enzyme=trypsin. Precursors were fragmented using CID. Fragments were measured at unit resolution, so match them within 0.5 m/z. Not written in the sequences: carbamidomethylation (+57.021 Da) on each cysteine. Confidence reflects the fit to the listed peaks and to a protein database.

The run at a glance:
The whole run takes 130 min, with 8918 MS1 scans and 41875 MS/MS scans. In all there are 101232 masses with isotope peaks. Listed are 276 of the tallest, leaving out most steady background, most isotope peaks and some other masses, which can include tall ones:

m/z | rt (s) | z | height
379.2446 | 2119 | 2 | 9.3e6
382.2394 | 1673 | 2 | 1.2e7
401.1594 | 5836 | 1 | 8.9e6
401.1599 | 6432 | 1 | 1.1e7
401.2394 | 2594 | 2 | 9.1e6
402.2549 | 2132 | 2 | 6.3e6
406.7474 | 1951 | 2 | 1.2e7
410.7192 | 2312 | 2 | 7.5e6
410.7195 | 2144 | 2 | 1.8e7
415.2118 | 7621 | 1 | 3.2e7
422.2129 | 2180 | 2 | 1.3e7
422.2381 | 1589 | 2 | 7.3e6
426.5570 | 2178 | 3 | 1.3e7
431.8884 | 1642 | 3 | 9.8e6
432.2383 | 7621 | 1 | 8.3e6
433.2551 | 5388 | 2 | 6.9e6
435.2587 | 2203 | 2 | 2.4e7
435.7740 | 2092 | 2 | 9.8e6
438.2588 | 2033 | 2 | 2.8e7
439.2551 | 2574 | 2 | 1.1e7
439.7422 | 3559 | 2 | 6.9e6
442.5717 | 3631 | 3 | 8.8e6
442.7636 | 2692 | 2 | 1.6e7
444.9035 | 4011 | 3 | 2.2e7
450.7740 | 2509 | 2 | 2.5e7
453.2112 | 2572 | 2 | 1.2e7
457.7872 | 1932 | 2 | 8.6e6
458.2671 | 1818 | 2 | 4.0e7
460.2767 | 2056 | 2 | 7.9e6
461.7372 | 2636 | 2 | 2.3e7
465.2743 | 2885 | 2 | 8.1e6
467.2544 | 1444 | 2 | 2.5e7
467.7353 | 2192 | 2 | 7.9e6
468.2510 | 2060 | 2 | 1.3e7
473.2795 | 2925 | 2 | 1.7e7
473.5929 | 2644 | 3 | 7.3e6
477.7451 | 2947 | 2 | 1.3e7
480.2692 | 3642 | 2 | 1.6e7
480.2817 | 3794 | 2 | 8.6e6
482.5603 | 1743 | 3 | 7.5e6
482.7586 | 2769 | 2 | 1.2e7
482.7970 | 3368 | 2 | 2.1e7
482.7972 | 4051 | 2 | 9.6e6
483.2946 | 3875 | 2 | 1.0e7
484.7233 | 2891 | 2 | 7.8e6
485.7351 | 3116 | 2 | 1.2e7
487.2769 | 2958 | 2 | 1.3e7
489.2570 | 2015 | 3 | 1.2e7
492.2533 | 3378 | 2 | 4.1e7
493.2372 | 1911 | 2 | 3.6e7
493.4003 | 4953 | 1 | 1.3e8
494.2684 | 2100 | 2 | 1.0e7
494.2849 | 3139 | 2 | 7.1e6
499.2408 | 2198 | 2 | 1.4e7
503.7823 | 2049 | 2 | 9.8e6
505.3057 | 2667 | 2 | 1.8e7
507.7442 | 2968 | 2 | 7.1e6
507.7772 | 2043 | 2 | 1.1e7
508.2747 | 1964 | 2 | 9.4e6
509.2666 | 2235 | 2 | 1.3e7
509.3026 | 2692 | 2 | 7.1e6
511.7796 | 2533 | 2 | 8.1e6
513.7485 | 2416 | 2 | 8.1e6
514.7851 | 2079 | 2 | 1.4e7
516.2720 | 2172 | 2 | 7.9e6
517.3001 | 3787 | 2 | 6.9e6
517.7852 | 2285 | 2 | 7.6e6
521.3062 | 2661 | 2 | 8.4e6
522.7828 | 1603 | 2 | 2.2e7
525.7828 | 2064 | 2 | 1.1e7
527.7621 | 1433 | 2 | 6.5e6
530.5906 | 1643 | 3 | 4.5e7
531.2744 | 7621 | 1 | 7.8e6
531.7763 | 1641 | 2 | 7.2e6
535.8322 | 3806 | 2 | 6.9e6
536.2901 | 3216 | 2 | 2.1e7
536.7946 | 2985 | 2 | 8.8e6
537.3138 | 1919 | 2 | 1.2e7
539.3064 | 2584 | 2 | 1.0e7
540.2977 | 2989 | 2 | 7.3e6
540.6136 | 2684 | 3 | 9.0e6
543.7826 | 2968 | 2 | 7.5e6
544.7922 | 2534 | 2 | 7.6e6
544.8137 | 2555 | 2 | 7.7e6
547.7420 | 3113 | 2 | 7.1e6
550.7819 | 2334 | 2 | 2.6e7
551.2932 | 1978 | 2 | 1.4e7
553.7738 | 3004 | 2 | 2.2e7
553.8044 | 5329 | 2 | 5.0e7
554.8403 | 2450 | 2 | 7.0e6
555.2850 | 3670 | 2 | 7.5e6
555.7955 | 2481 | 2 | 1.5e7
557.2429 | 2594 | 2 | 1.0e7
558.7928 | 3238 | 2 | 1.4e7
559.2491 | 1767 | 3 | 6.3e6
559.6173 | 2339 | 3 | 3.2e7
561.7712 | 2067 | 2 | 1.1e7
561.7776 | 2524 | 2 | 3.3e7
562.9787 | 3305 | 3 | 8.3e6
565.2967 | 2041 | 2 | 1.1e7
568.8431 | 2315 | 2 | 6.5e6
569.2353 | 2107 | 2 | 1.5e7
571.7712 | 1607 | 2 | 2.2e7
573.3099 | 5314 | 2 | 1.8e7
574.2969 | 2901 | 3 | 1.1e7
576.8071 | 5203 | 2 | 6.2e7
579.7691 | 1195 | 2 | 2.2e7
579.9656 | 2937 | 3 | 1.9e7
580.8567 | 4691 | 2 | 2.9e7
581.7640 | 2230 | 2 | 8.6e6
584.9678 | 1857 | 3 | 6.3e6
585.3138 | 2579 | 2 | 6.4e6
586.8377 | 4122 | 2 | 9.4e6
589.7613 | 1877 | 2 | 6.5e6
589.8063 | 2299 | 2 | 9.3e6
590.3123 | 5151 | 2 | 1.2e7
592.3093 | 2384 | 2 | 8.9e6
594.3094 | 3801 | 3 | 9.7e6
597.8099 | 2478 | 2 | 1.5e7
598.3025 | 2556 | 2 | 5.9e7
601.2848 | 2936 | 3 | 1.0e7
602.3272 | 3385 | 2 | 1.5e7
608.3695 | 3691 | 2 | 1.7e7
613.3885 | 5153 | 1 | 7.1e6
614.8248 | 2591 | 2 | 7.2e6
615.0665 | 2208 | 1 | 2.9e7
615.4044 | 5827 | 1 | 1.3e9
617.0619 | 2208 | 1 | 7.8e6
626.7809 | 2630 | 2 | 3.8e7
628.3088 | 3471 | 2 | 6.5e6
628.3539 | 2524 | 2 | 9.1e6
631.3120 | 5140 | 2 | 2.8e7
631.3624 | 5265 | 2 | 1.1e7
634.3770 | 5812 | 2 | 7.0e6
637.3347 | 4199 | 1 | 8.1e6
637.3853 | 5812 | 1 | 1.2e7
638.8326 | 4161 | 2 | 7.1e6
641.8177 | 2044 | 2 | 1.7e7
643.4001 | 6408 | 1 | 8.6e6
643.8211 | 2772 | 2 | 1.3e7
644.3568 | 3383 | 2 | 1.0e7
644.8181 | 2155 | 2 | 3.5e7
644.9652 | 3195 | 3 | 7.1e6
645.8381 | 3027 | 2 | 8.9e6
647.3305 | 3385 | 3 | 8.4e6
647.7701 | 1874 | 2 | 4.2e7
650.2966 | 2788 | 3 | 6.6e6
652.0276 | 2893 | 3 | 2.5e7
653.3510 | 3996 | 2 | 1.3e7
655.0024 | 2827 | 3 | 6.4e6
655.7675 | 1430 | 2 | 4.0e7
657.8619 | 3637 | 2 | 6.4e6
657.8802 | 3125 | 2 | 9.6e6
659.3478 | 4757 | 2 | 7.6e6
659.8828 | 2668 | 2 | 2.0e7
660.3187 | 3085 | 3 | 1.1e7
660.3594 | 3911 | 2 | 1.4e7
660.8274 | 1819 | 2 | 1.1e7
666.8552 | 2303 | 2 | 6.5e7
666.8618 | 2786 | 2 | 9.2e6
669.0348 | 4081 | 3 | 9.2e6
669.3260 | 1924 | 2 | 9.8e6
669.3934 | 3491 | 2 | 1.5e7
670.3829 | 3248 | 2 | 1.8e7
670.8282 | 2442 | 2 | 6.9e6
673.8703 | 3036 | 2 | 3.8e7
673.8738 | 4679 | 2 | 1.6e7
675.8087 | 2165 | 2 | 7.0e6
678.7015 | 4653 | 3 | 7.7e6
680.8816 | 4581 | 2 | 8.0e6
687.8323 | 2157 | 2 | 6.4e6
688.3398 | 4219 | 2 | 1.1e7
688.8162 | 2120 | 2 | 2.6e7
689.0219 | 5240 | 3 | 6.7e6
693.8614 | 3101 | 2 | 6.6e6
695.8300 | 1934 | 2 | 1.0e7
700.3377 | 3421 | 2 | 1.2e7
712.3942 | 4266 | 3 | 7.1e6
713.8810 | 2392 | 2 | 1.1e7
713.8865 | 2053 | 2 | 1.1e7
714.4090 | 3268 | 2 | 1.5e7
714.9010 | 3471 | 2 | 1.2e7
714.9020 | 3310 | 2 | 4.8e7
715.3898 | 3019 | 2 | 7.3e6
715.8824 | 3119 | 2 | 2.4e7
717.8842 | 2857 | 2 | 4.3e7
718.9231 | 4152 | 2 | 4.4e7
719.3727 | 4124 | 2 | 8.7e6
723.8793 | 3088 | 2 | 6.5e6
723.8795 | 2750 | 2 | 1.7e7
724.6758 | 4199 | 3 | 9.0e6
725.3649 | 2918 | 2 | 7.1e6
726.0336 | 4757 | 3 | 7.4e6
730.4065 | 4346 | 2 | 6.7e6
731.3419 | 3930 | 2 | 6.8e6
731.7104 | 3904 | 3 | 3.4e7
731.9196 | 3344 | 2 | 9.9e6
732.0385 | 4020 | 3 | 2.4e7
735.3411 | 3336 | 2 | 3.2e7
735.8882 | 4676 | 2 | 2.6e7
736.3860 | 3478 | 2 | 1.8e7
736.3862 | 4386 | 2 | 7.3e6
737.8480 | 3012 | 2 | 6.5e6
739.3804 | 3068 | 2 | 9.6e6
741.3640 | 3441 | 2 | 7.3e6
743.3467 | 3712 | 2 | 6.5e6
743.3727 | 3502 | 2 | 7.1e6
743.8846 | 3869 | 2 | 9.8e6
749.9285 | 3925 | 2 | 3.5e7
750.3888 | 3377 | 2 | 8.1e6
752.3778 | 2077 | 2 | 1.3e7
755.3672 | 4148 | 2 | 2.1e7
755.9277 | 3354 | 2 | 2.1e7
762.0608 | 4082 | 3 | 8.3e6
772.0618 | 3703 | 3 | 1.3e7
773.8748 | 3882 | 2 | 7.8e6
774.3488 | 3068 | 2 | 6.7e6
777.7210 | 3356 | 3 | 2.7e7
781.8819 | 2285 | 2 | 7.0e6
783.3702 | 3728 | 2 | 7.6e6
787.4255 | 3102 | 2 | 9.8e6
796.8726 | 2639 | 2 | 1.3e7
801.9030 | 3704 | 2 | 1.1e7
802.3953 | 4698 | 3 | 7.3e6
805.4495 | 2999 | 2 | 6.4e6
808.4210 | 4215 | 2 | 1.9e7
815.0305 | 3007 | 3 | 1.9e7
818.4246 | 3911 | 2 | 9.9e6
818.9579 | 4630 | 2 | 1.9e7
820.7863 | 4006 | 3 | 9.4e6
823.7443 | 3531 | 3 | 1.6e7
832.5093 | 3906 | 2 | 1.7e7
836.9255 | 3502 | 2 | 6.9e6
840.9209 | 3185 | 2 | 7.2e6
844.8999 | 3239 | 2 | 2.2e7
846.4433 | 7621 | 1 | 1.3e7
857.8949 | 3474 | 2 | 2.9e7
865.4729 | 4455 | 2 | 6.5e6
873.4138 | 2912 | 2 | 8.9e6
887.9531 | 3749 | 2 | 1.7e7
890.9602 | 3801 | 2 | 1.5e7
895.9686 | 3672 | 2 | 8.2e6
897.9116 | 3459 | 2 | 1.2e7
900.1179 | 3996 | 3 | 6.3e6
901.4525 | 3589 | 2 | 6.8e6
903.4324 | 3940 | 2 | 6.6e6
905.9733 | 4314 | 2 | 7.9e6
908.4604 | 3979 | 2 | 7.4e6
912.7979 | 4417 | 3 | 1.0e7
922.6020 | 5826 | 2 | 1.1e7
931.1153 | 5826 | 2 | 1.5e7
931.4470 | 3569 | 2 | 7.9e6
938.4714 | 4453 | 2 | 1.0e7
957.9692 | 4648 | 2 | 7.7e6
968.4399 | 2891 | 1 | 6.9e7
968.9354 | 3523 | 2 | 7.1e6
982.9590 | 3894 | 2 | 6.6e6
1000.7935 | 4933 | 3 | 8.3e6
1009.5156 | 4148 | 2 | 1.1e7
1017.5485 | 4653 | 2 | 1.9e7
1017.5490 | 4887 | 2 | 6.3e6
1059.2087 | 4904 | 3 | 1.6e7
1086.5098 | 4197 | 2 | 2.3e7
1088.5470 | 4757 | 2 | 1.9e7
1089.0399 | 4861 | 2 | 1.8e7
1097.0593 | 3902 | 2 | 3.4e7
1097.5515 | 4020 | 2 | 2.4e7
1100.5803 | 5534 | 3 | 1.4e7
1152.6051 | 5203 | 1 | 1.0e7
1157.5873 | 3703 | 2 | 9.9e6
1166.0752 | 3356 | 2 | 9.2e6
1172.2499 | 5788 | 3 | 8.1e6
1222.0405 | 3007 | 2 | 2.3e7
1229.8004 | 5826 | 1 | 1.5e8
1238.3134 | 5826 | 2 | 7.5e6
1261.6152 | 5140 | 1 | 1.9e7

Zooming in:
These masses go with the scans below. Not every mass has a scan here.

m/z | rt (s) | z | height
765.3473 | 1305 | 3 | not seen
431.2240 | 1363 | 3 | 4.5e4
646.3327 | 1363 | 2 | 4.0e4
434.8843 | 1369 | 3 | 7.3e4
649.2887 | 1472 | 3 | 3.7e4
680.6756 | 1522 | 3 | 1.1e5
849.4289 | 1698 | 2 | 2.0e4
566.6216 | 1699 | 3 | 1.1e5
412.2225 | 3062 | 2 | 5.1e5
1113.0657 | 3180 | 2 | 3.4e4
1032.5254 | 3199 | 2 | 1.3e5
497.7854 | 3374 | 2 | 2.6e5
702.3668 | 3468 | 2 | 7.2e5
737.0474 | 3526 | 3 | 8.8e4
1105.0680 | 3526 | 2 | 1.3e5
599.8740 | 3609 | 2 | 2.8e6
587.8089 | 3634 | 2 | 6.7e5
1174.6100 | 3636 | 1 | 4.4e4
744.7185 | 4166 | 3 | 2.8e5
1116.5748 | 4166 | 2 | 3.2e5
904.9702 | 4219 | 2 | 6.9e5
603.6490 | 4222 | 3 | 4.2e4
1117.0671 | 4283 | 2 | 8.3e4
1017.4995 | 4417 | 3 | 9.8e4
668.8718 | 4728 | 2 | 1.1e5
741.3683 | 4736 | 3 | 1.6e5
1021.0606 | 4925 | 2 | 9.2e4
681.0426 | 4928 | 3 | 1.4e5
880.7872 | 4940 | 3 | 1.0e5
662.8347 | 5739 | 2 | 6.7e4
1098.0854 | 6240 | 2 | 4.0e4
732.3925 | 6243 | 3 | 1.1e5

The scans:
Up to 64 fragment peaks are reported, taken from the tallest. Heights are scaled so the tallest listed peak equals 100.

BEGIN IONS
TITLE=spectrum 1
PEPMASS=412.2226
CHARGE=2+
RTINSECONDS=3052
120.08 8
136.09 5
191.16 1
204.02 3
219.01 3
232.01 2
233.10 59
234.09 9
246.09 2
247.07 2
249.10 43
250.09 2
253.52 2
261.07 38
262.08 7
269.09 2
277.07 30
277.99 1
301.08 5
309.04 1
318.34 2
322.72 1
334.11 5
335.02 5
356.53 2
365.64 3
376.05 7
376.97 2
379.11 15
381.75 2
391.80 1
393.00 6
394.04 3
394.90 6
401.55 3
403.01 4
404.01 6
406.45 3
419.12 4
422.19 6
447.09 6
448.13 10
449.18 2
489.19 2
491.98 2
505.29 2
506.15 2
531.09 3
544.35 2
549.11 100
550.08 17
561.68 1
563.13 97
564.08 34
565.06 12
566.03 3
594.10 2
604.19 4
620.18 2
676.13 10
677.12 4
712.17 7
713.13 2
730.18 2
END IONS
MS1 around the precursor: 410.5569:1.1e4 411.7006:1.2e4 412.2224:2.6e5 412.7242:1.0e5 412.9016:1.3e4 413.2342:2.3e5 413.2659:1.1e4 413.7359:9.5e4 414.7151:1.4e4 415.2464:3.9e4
Leading candidate: FLDLMGK, probable, 85%
Fragment matches:
204.02 → y(2)
233.10 → a(2)
261.07 → b(2)
335.02 → y(3)
376.05 → b(3)
376.97 → b(3) M+1
448.13 → y(4)
449.18 → y(4) M+1
489.19 → b(4)
563.13 → y(5)
564.08 → y(5) M+1
620.18 → b(5)
676.13 → y(6)

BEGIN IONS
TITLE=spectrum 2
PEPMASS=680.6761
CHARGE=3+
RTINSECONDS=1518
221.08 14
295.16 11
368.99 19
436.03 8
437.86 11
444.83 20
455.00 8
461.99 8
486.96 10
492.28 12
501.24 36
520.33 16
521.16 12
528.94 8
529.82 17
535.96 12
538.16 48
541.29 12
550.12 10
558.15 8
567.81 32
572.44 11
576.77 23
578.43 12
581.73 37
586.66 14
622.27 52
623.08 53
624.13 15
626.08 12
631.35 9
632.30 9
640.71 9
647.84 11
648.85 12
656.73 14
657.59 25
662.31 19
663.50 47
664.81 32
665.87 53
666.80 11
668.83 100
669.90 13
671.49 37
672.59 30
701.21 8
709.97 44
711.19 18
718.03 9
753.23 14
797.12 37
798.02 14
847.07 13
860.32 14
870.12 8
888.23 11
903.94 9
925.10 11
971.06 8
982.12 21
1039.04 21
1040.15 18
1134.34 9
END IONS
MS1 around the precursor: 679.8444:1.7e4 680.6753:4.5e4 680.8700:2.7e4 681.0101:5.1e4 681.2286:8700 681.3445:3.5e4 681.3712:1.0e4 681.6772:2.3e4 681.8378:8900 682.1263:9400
Leading candidate: QHPIGQQVLGGGASSSSQSSK, secure, 99%
Fragment matches:
455.00 → y(10)-NH3^2
501.24 → b(9)^2
529.82 → b(10)^2
535.96 → y(5)
558.15 → b(11)^2
576.77 → y(13)^2
586.66 → b(12)^2
622.27 → b(13)^2
623.08 → y(6)
624.13 → y(6) M+1
626.08 → y(14)^2
656.73 → b(14)-H2O^2
665.87 → b(14)^2
709.97 → y(7)
797.12 → y(8)
798.02 → y(8) M+1
860.32 → b(18)^2
870.12 → b(8)-H2O
888.23 → b(8)
903.94 → b(19)^2
925.10 → y(10)
982.12 → y(11)
1039.04 → y(12)

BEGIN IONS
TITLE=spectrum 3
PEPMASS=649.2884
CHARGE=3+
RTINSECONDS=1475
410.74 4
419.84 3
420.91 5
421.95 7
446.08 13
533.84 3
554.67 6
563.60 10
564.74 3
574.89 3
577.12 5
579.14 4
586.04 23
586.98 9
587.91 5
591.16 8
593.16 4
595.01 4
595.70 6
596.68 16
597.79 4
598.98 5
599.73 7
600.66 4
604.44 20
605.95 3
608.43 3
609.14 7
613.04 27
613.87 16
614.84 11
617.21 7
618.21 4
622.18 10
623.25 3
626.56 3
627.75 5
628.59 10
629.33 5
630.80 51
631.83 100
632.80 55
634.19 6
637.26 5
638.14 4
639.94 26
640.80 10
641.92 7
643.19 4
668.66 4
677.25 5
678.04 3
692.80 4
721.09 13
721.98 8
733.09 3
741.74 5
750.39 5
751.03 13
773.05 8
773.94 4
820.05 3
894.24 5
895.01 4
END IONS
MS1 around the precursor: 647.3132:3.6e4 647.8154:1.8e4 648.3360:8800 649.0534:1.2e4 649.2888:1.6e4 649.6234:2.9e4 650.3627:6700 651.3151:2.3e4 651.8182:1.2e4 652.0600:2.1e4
Leading candidate: GTNECGIEHGAVAGM[Oxidation]PSSR, outside chance, 35%
Fragment matches:
446.08 → y(4) or y(9)^2
563.60 → b(11)^2
596.68 → y(17)^3
604.44 → b(12)-H2O^2
639.94 → b(13)-H2O^2
721.09 → y(7)
721.98 → y(7) M+1
751.03 → b(15)^2

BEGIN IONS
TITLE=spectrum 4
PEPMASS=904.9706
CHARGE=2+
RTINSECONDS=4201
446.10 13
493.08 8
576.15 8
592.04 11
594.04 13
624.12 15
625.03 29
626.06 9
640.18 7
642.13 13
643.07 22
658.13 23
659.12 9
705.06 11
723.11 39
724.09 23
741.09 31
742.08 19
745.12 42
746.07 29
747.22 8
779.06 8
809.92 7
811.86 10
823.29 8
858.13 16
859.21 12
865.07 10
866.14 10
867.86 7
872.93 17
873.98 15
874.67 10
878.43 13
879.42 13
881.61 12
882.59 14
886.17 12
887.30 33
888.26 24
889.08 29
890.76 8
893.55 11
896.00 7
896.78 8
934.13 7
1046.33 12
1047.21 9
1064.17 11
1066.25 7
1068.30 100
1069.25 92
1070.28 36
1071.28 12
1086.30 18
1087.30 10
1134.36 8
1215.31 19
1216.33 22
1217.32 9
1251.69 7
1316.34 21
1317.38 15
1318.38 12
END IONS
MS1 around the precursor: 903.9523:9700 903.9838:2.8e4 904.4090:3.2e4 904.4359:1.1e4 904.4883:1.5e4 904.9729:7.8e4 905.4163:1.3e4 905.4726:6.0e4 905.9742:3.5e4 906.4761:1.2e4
Leading candidate: YSEITFPILSPDPTTK, secure, 99%
Fragment matches:
446.10 → y(4)
493.08 → b(4)
576.15 → b(5)-H2O
594.04 → b(5)
640.18 → y(6)-H2O
658.13 → y(6)
659.12 → y(6) M+1
723.11 → b(6)-H2O
724.09 → b(6)-H2O M+1
741.09 → b(6)
742.08 → b(6) M+1
745.12 → y(7)
823.29 → y(15)^2
858.13 → y(8)
934.13 → b(8)-NH3
1046.33 → b(9)-H2O
1047.21 → b(9)-H2O M+1
1064.17 → b(9)
1068.30 → y(10)
1134.36 → b(10)-NH3
1215.31 → y(11)
1316.34 → y(12)
1317.38 → y(12) M+1

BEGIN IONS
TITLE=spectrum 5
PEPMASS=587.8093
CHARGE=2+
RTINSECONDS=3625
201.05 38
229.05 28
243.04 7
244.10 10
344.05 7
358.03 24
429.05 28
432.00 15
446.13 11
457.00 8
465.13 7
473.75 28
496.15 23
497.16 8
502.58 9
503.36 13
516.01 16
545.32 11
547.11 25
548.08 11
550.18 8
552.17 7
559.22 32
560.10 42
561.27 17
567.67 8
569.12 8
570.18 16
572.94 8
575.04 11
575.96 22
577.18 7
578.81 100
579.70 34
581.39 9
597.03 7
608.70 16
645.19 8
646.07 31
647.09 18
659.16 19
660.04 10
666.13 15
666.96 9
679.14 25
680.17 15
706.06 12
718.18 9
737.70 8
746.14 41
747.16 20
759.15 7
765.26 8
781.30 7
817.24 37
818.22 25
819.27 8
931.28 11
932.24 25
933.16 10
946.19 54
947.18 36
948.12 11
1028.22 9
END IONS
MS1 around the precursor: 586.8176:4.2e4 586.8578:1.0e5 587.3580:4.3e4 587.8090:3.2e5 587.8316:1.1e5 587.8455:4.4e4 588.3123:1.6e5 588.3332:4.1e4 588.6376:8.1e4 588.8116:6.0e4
Leading candidate: DIEASVNWLK, secure, 99%
Fragment matches:
201.05 → a(2)
229.05 → b(2)
243.04 → y(2)-NH3
358.03 → b(3)
429.05 → b(4)
446.13 → y(3)
473.75 → y(8)^2
516.01 → b(5)
560.10 → y(4)
561.27 → y(4) M+1
578.81 → precursor-H2O^2
597.03 → b(6)-H2O
659.16 → y(5)
660.04 → y(5) M+1
746.14 → y(6)
747.16 → y(6) M+1
817.24 → y(7)
818.22 → y(7) M+1
946.19 → y(8)
947.18 → y(8) M+1
1028.22 → b(9)

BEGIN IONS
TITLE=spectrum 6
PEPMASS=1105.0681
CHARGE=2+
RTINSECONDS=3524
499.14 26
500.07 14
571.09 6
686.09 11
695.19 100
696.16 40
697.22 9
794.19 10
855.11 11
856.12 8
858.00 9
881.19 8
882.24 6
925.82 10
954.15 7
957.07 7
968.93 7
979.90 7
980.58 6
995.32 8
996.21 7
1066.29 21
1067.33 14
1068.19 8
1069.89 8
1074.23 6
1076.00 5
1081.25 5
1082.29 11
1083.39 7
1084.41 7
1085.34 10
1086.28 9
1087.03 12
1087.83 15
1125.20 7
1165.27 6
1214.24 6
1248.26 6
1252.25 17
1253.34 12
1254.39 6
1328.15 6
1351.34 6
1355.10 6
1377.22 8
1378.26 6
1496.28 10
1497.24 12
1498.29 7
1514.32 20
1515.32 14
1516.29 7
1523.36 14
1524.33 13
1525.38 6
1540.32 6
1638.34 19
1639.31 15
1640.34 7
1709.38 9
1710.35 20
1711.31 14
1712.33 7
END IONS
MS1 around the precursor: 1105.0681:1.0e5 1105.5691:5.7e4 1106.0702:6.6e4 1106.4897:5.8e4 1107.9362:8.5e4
Leading candidate: APTMVAN[Deamidated]GDVSVANSVPVPVAGR, probable, 95%
Fragment matches:
499.14 → y(5)
571.09 → b(6)
686.09 → b(7)
695.19 → y(7)
696.16 → y(7) M+1
794.19 → y(8)
855.11 → y(18)^2
858.00 → b(9)
881.19 → y(9)
957.07 → b(10)
995.32 → y(10)
1066.29 → y(11)
1067.33 → y(11) M+1
1125.20 → b(12)-H2O
1165.27 → y(12)
1214.24 → b(13)
1252.25 → y(13)
1253.34 → y(13) M+1
1514.32 → b(16)
1515.32 → b(16) M+1
1523.36 → y(16)
1524.33 → y(16) M+1

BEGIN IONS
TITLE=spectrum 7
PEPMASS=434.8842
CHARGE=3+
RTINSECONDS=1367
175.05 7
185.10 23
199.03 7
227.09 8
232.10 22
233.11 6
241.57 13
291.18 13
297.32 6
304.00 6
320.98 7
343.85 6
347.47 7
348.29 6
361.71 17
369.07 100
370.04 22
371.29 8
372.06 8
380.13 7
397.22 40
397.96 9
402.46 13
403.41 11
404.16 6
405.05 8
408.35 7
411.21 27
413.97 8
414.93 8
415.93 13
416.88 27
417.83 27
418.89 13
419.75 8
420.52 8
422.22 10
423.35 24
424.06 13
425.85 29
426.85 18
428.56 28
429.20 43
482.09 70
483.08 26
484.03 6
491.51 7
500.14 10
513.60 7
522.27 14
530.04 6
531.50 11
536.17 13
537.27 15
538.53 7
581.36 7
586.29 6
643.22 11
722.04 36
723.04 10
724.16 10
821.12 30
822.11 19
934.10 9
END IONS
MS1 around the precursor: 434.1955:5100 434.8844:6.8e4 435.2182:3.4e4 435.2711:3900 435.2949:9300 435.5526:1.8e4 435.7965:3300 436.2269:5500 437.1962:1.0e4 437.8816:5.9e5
Leading candidate: FRECEVIHGR, secure, 99%
Fragment matches:
175.05 → y(1)
185.10 → y(3)^2
232.10 → y(2)
241.57 → y(4)^2
291.18 → y(5)^2
304.00 → b(2)
361.71 → b(5)^2
369.07 → y(3)
370.04 → y(3) M+1
405.05 → a(3)
411.21 → b(6)^2
482.09 → y(4)
483.08 → y(4) M+1
500.14 → y(8)^2
536.17 → b(8)^2
581.36 → y(5)
722.04 → b(5)
723.04 → b(5) M+1
821.12 → b(6)
822.11 → b(6) M+1
934.10 → b(7)

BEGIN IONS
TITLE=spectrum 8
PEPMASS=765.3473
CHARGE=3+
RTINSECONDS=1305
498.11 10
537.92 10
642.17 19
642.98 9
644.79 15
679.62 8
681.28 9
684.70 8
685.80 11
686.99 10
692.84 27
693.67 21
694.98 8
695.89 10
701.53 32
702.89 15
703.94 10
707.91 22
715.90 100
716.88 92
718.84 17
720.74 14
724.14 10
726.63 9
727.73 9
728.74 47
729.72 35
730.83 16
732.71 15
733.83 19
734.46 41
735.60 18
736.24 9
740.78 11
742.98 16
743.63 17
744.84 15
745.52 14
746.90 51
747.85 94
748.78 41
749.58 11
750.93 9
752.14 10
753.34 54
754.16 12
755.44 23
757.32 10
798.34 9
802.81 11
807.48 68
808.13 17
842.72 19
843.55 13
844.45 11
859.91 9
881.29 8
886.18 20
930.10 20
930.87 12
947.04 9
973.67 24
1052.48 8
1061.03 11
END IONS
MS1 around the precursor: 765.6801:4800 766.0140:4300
Leading candidate: SSSSSSSAASATNSSPAAAATSNHR, probable, 90%
Fragment matches:
681.28 → b(8)
692.84 → y(14)^2
728.74 → y(15)^2
734.46 → b(17)^2
807.48 → y(17)^2
881.29 → y(9)-NH3
930.10 → y(20)^2
973.67 → y(21)^2

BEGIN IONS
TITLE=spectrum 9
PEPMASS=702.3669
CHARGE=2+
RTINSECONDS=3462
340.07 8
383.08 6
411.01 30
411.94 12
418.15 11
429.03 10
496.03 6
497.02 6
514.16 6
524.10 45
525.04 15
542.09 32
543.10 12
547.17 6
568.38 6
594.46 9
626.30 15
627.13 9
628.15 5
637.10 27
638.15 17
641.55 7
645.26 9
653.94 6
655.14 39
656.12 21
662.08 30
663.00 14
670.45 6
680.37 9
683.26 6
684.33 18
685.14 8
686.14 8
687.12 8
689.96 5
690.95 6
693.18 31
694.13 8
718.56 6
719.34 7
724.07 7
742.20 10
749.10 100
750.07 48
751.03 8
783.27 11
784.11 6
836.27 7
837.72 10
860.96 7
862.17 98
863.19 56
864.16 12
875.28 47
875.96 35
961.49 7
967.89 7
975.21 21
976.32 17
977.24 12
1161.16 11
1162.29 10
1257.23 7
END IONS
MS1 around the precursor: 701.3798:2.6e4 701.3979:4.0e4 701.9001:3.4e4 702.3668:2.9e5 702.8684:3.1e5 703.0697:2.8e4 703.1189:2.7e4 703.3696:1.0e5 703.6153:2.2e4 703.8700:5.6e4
Leading candidate: ELDALLSDESLAK, secure, 99%
Fragment matches:
340.07 → b(3)-H2O
411.01 → b(4)-H2O
418.15 → y(4)
429.03 → b(4)
514.16 → a(5)
524.10 → b(5)-H2O or y(10)^2
542.09 → b(5)
543.10 → b(5) M+1
547.17 → y(5)
637.10 → b(6)-H2O
655.14 → b(6)
656.12 → b(6) M+1
662.08 → y(6)
663.00 → y(6) M+1
693.18 → precursor-H2O^2
724.07 → b(7)-H2O
742.20 → b(7)
749.10 → y(7)
750.07 → y(7) M+1
862.17 → y(8)
863.19 → y(8) M+1
975.21 → y(9)

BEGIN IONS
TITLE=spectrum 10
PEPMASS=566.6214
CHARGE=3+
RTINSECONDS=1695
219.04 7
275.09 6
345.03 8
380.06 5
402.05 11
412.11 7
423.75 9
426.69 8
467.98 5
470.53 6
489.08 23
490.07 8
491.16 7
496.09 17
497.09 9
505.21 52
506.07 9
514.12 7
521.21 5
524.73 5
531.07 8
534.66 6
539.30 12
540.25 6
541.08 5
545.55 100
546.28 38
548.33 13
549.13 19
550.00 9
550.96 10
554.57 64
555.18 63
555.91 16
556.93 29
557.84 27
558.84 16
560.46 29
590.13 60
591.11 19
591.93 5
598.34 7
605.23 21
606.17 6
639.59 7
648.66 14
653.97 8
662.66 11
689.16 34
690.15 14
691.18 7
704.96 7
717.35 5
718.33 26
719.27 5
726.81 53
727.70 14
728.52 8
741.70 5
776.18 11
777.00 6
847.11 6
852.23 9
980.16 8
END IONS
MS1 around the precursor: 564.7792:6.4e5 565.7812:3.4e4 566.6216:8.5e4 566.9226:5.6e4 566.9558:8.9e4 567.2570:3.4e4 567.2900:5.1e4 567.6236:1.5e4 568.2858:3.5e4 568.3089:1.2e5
Leading candidate: KNPQYQSYVTSPSAK, secure, 99%
Fragment matches:
345.03 → y(7)^2
380.06 → b(6)^2
402.05 → y(4)
423.75 → b(7)^2
426.69 → y(8)^2
467.98 → b(4)
489.08 → y(5)
490.07 → y(5) M+1
496.09 → b(8)-H2O^2
505.21 → b(8)^2
545.55 → b(9)-H2O^2
554.57 → b(9)^2
590.13 → y(6)
591.11 → y(6) M+1
605.23 → b(10)^2
648.66 → b(11)^2
689.16 → y(7)
690.15 → y(7) M+1
776.18 → b(14)^2 or y(14)-H2O^2
852.23 → y(8)

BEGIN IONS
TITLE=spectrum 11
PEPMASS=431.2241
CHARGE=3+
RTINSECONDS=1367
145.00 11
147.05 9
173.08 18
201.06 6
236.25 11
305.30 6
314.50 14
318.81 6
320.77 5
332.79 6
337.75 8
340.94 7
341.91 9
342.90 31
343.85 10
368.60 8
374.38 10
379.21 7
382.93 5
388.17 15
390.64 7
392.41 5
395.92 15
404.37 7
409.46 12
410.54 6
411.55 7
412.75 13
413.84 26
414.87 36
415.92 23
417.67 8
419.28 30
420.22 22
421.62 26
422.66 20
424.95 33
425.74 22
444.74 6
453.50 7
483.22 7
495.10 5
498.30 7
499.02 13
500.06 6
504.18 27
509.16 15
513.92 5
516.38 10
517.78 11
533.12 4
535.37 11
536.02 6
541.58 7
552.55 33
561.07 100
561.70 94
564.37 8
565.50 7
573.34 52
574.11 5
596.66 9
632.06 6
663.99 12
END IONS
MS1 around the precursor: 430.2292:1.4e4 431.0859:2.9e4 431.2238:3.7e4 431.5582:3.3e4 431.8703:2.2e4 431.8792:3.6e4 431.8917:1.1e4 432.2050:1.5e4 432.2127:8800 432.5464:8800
Leading candidate: KQEIEEM[Oxidation]LQK, secure, 99%
Fragment matches:
147.05 → y(1)
314.50 → b(5)^2
379.21 → b(6)^2
388.17 → y(3) or y(6)-H2O^2
424.95 → precursor-H2O^3
453.50 → y(7)^2
499.02 → b(4)
500.06 → b(4) M+1
509.16 → b(8)^2 or y(8)-H2O^2
573.34 → b(9)^2
663.99 → y(5)

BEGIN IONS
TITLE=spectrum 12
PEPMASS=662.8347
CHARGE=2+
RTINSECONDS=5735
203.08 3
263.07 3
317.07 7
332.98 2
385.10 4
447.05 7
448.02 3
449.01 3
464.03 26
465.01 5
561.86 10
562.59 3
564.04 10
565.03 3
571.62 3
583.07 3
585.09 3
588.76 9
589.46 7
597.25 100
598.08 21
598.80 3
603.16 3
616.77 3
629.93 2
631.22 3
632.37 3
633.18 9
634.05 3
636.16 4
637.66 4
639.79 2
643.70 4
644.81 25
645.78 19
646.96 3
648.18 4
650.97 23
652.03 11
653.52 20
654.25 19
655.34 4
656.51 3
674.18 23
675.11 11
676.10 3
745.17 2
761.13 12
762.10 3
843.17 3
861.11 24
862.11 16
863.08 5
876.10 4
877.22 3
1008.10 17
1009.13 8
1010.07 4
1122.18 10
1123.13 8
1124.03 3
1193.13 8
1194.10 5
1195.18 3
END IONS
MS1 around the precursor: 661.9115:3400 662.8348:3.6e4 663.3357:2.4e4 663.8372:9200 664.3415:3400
Leading candidate: no reliable match

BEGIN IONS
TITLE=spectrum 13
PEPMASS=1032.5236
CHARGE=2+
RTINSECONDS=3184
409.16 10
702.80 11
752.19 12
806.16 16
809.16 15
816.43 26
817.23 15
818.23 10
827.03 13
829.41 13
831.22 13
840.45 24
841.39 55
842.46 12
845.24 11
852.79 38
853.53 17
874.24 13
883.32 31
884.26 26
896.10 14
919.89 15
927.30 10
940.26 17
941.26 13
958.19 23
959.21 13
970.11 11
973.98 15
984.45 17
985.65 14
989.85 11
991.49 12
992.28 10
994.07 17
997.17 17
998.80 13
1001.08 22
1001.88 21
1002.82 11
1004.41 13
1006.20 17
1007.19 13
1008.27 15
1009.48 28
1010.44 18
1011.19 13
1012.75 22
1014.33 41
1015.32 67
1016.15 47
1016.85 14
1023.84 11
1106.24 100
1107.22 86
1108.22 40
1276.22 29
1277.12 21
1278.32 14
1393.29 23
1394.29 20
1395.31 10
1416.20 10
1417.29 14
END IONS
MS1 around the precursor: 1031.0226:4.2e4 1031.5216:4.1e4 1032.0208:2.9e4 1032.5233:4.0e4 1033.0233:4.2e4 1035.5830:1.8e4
Leading candidate: TAEQASSLGIPLSGLDDHPR, probable, 90%
Fragment matches:
409.16 → y(3)
752.19 → y(6)
809.16 → y(7)
827.03 → b(9)-H2O
845.24 → b(9)
896.10 → y(8)
940.26 → b(10)-H2O
958.19 → b(10)
959.21 → b(10) M+1
1009.48 → y(9)
1010.44 → y(9) M+1
1106.24 → y(10)
1107.22 → y(10) M+1

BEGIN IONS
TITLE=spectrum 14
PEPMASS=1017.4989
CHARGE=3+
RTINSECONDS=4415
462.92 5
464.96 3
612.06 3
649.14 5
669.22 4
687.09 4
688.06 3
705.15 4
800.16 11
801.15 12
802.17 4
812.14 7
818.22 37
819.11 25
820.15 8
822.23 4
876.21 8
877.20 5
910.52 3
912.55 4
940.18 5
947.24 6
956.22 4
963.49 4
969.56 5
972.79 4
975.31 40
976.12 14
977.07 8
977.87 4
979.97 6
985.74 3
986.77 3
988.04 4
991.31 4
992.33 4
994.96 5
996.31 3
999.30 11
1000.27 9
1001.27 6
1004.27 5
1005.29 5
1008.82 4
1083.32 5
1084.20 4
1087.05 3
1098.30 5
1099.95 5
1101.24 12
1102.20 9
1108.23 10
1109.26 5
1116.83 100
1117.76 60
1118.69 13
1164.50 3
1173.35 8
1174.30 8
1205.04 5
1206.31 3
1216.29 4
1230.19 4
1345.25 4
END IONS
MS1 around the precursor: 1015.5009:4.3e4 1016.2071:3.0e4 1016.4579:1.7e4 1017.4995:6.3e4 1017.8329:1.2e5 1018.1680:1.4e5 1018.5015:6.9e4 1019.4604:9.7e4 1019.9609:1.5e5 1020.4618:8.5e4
Leading candidate: SAAQFSLIPSVPSTADDSLSEAGGLGESTQK, probable, 90%
Fragment matches:
649.14 → y(6)
687.09 → b(7)-H2O
705.15 → b(7)
800.16 → b(8)-H2O
801.15 → b(8)-NH3 or y(8)-H2O
818.22 → b(8)
819.11 → b(8) M+1
876.21 → y(9)
877.20 → y(9) M+1
947.24 → y(10)
975.31 → y(20)^2
1116.83 → y(23)^2 or b(23)^2
1173.35 → y(24)^2

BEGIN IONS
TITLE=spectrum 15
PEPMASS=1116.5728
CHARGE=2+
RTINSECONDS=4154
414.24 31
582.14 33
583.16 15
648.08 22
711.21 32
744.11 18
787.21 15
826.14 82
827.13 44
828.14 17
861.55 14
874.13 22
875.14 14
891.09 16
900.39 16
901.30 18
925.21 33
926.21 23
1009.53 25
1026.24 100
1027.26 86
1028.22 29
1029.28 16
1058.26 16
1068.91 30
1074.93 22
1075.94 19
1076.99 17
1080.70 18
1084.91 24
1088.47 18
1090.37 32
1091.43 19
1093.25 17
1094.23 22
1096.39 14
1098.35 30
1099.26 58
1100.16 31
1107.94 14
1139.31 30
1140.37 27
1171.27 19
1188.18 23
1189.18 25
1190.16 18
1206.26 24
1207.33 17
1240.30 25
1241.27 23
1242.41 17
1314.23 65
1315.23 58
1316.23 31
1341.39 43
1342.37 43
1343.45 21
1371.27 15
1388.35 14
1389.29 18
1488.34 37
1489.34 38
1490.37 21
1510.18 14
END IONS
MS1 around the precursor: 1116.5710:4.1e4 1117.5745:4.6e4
Leading candidate: VDTNSNLFTTITVDEPAPGLK, secure, 99%
Fragment matches:
414.24 → y(4)
582.14 → y(6)
583.16 → y(6) M+1
711.21 → y(7)
744.11 → b(7)
826.14 → y(8)
827.13 → y(8) M+1
874.13 → b(8)-NH3
875.14 → b(8)-NH3 M+1
891.09 → b(8)
925.21 → y(9)
926.21 → y(9) M+1
1009.53 → y(19)^2
1026.24 → y(10)
1093.25 → b(10)
1139.31 → y(11)
1140.37 → y(11) M+1
1188.18 → b(11)-H2O
1189.18 → b(11)-NH3
1190.16 → b(11)-NH3 M+1
1206.26 → b(11)
1207.33 → b(11) M+1
1240.30 → y(12)
1241.27 → y(12) M+1
1341.39 → y(13)
1342.37 → y(13) M+1
1388.35 → b(13)-H2O
1389.29 → b(13)-NH3
1488.34 → y(14)
1489.34 → y(14) M+1

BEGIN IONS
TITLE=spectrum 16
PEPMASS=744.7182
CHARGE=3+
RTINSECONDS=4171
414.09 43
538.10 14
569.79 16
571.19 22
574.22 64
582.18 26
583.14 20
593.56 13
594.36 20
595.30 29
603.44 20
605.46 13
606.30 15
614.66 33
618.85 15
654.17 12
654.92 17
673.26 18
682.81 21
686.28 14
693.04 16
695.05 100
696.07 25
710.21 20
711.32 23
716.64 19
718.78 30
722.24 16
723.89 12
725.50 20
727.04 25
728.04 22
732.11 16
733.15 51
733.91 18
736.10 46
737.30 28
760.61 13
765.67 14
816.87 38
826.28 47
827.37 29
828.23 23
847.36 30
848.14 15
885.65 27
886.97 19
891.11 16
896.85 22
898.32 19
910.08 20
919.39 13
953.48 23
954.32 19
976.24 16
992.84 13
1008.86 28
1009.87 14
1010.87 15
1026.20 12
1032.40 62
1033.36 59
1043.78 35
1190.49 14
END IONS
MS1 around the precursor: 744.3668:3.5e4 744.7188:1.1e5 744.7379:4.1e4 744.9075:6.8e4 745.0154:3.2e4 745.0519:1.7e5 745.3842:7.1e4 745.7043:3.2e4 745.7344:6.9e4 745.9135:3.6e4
Same neutral mass as scan 15, at another charge and at about the same time. Recurring here: scan 15's b(8), y(4), y(6), y(7) and y(8).
Leading candidate: VDTNSNLFTTITVDEPAPGLK, probable, 90%
Fragment matches:
414.09 → y(4)
582.18 → y(6)
654.17 → b(12)^2
695.05 → b(13)-H2O^2
711.32 → y(7)
816.87 → b(15)-H2O^2
826.28 → y(8)
827.37 → y(8) M+1
891.11 → b(8)
910.08 → b(17)^2
1043.78 → b(20)^2

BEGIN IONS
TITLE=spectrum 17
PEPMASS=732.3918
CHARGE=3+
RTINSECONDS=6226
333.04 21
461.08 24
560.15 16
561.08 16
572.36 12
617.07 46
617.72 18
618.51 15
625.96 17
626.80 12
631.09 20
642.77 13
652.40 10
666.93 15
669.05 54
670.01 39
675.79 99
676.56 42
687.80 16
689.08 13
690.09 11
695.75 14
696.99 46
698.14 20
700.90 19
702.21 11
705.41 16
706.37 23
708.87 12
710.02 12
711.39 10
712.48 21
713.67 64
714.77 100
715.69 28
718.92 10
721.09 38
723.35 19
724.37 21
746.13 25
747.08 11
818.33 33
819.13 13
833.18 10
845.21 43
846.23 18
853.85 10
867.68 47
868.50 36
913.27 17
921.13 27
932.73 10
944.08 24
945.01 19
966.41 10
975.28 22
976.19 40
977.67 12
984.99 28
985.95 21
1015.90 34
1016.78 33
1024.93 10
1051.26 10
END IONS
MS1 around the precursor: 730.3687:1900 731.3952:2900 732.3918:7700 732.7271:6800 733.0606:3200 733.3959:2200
Leading candidate: LLAADSDFFASLVVDAVQSVK, probable, 90%
Fragment matches:
333.04 → y(3)
461.08 → y(4)
560.15 → y(5)
617.07 → b(12)-H2O^2
631.09 → y(6)
675.79 → b(13)^2
746.13 → y(7)
747.08 → y(7) M+1
818.33 → b(16)^2
833.18 → b(8)
845.21 → y(8)
846.23 → y(8) M+1
867.68 → b(17)^2
966.41 → b(19)-H2O^2
975.28 → b(19)^2
984.99 → y(19)^2
1015.90 → b(20)-H2O^2
1024.93 → b(20)^2
1051.26 → b(10)

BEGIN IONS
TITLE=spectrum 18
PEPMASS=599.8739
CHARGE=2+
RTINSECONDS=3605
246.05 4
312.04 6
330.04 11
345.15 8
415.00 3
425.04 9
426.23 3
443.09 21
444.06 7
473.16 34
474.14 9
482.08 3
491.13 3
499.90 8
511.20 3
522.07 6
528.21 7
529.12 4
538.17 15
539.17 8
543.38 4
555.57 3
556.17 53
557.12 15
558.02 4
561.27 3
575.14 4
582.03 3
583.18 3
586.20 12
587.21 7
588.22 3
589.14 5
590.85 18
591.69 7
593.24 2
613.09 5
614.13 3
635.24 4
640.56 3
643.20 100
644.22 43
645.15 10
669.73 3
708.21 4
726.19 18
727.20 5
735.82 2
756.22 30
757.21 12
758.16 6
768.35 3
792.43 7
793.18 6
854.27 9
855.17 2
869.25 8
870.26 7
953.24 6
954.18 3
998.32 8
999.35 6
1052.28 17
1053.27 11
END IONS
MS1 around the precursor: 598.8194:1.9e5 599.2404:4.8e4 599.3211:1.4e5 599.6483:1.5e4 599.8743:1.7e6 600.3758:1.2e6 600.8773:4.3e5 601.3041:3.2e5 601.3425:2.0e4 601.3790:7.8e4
Leading candidate: LSELLGIQVVK, favoured, 70% / LSELLGLQVVK, outside chance, 30%
I/L variants: identical fragment masses.
Fragment matches under the best match:
246.05 → y(2)
312.04 → b(3)-H2O
330.04 → b(3)
345.15 → y(3)
415.00 → a(4)
425.04 → b(4)-H2O
426.23 → b(4)-H2O M+1
443.09 → b(4)
444.06 → b(4) M+1
473.16 → y(4)
474.14 → y(4) M+1
538.17 → b(5)-H2O
556.17 → b(5)
557.12 → b(5) M+1
586.20 → y(5)
590.85 → precursor-H2O^2
613.09 → b(6)
643.20 → y(6)
644.22 → y(6) M+1
708.21 → b(7)-H2O
726.19 → b(7)
727.20 → b(7) M+1
756.22 → y(7)
757.21 → y(7) M+1
854.27 → b(8)
855.17 → b(8) M+1
869.25 → y(8)
953.24 → b(9)
954.18 → b(9) M+1
998.32 → y(9)
999.35 → y(9) M+1
1052.28 → b(10)
1053.27 → b(10) M+1

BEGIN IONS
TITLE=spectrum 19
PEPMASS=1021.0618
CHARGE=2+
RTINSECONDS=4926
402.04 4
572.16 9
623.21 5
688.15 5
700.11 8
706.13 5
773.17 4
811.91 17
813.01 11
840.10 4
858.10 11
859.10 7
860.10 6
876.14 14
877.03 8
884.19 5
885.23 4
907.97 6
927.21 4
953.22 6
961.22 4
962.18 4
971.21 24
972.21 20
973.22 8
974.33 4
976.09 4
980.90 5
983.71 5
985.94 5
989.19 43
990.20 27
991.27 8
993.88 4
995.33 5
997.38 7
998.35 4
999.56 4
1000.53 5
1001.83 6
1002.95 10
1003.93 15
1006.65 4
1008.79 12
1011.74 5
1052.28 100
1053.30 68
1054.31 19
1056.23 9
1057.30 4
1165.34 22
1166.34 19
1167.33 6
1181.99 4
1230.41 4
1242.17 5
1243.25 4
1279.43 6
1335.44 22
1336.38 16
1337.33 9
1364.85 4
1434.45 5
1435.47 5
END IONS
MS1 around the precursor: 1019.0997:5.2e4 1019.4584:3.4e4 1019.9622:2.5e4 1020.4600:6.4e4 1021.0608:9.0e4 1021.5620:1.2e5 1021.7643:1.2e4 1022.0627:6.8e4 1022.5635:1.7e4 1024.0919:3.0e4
Leading candidate: TSEMSAVGLLPAALQGINIR, secure, 99%
Fragment matches:
402.04 → y(3)
572.16 → y(5)
688.15 → b(7)-H2O
700.11 → y(6)
706.13 → b(7)
858.10 → b(9)-H2O
859.10 → b(9)-H2O M+1
876.14 → b(9)
877.03 → b(9) M+1
884.19 → y(8)
971.21 → b(10)-H2O
989.19 → b(10)
990.20 → b(10) M+1
1011.74 → precursor-H2O^2
1052.28 → y(10)
1053.30 → y(10) M+1
1165.34 → y(11)
1166.34 → y(11) M+1
1335.44 → y(13)
1336.38 → y(13) M+1
1434.45 → y(14)

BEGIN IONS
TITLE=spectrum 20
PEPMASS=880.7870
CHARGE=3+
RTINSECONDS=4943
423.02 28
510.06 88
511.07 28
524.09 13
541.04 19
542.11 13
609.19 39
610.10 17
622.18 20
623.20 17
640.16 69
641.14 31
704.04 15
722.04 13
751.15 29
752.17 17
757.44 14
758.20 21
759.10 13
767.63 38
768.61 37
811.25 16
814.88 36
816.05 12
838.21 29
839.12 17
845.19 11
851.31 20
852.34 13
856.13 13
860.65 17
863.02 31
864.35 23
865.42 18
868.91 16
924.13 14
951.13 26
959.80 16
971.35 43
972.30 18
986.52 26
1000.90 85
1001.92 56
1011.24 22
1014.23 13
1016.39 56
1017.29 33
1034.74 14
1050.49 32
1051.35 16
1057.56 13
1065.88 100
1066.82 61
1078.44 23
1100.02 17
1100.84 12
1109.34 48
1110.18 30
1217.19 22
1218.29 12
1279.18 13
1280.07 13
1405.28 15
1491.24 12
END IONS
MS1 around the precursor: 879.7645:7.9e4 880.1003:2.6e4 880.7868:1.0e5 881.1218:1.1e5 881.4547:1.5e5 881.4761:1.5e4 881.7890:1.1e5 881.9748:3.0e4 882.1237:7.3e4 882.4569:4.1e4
Leading candidate: QELAVVPPNSTVYYEVELVSFEK, probable, 90%
Fragment matches:
423.02 → y(3)
510.06 → y(4)
511.07 → y(4) M+1
524.09 → b(5)-NH3
541.04 → b(5)
609.19 → y(5)
610.10 → y(5) M+1
622.18 → b(6)-H2O or y(10)^2
640.16 → b(6)
641.14 → b(6) M+1
722.04 → y(6)
851.31 → y(7)
852.34 → y(7) M+1
959.80 → b(17)^2
1000.90 → y(17)^2
1016.39 → b(18)^2
1050.49 → y(18)^2
1065.88 → b(19)^2
1100.02 → y(19)^2
1109.34 → b(20)^2

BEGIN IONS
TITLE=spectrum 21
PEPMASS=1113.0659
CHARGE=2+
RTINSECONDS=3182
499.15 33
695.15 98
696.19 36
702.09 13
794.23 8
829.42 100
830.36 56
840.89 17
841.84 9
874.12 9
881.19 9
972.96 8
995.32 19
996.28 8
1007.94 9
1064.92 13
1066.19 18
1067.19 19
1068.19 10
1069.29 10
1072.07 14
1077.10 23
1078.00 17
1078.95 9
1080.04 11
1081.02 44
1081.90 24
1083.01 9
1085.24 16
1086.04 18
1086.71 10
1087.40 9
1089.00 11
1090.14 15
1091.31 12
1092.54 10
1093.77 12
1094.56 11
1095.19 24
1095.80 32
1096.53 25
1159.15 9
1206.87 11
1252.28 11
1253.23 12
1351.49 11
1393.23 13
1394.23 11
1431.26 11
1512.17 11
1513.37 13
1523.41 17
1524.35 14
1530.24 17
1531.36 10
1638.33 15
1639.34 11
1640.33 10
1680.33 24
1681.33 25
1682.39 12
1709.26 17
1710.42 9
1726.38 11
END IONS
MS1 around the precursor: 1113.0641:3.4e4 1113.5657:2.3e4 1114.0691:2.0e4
Relative to scan 6, the neutral mass is about 16.00 Da heavier. Shared peaks include that scan's y(5), y(7), y(8), y(9), y(10), y(11), y(13) and y(16). Shifted by that mass: scan 6's b(7) to 702.09, b(9) to 874.12, b(10) to 972.96, b(16) to 1530.24.
Leading candidate: APTM[Oxidation]VAN[Deamidated]GDVSVANSVPVPVAGR, favoured, 80%
Fragment matches:
499.15 → y(5)
695.15 → y(7)
696.19 → y(7) M+1
702.09 → b(7)
794.23 → y(8)
874.12 → b(9)
881.19 → y(9)
972.96 → b(10)
995.32 → y(10)
996.28 → y(10) M+1
1066.19 → y(11)
1159.15 → b(12)
1252.28 → y(13)
1351.49 → y(14)
1431.26 → b(15)
1513.37 → b(16)-NH3
1523.41 → y(16)
1524.35 → y(16) M+1
1530.24 → b(16)
1531.36 → b(16) M+1
1726.38 → b(18)

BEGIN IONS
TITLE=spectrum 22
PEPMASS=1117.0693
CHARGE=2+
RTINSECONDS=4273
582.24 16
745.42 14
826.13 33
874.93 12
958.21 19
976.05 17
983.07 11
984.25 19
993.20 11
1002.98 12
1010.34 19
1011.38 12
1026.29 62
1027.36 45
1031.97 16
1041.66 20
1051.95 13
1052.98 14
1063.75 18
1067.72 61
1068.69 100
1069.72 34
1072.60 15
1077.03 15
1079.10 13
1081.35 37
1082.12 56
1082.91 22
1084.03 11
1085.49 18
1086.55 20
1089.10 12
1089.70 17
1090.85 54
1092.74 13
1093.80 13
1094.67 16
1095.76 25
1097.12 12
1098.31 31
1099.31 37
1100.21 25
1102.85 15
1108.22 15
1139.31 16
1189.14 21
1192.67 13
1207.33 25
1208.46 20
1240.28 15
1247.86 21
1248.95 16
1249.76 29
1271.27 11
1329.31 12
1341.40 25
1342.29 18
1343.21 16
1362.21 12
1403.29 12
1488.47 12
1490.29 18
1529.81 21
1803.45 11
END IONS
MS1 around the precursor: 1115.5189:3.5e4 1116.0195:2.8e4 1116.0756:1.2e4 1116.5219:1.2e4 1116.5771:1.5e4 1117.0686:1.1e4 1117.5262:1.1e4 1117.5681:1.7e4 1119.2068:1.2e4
Compared with scan 15, this peptide measures about 0.99 Da heavier. Recurring here: scan 15's y(6), y(8), y(10), y(11), y(12), y(13) and y(14).
Leading candidate: VDTNSN[Deamidated]LFTTITVDEPAPGLK, uncertain, 55% / VDTN[Deamidated]SNLFTTITVDEPAPGLK, uncertain, 40%
Positional isomers that this scan does not fully resolve.
Fragment matches under the best match:
582.24 → y(6)
826.13 → y(8)
976.05 → b(9)-NH3
993.20 → b(9)
1026.29 → y(10)
1027.36 → y(10) M+1
1067.72 → y(20)^2
1139.31 → y(11)
1207.33 → b(11)
1208.46 → b(11) M+1
1240.28 → y(12)
1341.40 → y(13)
1342.29 → y(13) M+1
1488.47 → y(14)

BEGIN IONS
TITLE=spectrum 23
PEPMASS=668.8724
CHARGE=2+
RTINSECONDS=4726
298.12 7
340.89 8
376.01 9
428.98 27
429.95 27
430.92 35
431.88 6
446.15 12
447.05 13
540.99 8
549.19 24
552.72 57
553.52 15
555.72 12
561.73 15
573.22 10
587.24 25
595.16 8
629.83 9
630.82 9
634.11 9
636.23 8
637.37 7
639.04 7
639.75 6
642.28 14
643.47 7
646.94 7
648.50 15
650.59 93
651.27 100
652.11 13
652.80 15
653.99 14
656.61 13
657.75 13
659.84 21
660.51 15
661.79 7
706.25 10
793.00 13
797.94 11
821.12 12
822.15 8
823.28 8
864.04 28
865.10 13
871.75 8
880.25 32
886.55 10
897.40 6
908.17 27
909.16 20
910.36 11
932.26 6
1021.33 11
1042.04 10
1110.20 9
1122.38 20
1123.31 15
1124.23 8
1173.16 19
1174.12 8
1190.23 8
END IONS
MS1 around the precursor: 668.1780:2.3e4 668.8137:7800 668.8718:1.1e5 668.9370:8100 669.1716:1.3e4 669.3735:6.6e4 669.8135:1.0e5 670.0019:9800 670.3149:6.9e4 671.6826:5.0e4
Leading candidate: ITTLSDFIDAIK, secure, 99%
Fragment matches:
298.12 → b(3)-H2O
428.98 → b(4)
446.15 → y(4)
540.99 → y(5)-H2O
552.72 → y(10)-H2O^2
561.73 → y(10)^2
659.84 → precursor-H2O^2
706.25 → y(6)
821.12 → y(7)
908.17 → y(8)
909.16 → y(8) M+1
1021.33 → y(9)
1122.38 → y(10)
1123.31 → y(10) M+1
1190.23 → b(11)

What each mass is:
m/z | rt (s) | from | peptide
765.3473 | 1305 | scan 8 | SSSSSSSAASATNSSPAAAATSNHR
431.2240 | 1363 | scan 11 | KQEIEEM[Oxidation]LQK
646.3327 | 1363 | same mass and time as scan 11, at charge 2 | KQEIEEM[Oxidation]LQK
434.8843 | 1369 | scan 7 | FRECEVIHGR
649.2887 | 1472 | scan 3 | GTNECGIEHGAVAGM[Oxidation]PSSR (only a guess)
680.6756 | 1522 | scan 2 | QHPIGQQVLGGGASSSSQSSK
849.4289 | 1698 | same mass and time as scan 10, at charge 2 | KNPQYQSYVTSPSAK
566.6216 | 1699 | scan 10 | KNPQYQSYVTSPSAK
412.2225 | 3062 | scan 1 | FLDLMGK
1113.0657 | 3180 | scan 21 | APTM[Oxidation]VAN[Deamidated]GDVSVANSVPVPVAGR (uncertain)
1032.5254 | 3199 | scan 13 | TAEQASSLGIPLSGLDDHPR
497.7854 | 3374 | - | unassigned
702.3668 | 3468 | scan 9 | ELDALLSDESLAK
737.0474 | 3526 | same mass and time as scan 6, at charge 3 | APTMVAN[Deamidated]GDVSVANSVPVPVAGR
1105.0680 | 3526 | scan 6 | APTMVAN[Deamidated]GDVSVANSVPVPVAGR
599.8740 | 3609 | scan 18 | LSELLGIQVVK (I or L uncertain)
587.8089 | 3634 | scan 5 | DIEASVNWLK
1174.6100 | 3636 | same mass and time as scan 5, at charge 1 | DIEASVNWLK
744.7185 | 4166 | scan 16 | VDTNSNLFTTITVDEPAPGLK
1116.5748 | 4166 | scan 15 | VDTNSNLFTTITVDEPAPGLK
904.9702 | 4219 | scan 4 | YSEITFPILSPDPTTK
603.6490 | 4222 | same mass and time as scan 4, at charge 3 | YSEITFPILSPDPTTK
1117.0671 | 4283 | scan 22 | VDTNSN[Deamidated]LFTTITVDEPAPGLK (site uncertain)
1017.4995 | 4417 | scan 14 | SAAQFSLIPSVPSTADDSLSEAGGLGESTQK
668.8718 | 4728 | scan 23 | ITTLSDFIDAIK
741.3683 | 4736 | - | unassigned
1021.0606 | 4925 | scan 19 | TSEMSAVGLLPAALQGINIR
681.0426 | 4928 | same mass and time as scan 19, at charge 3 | TSEMSAVGLLPAALQGINIR
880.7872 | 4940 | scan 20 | QELAVVPPNSTVYYEVELVSFEK
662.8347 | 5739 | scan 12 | unassigned
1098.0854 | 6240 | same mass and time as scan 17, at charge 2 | LLAADSDFFASLVVDAVQSVK
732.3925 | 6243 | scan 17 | LLAADSDFFASLVVDAVQSVK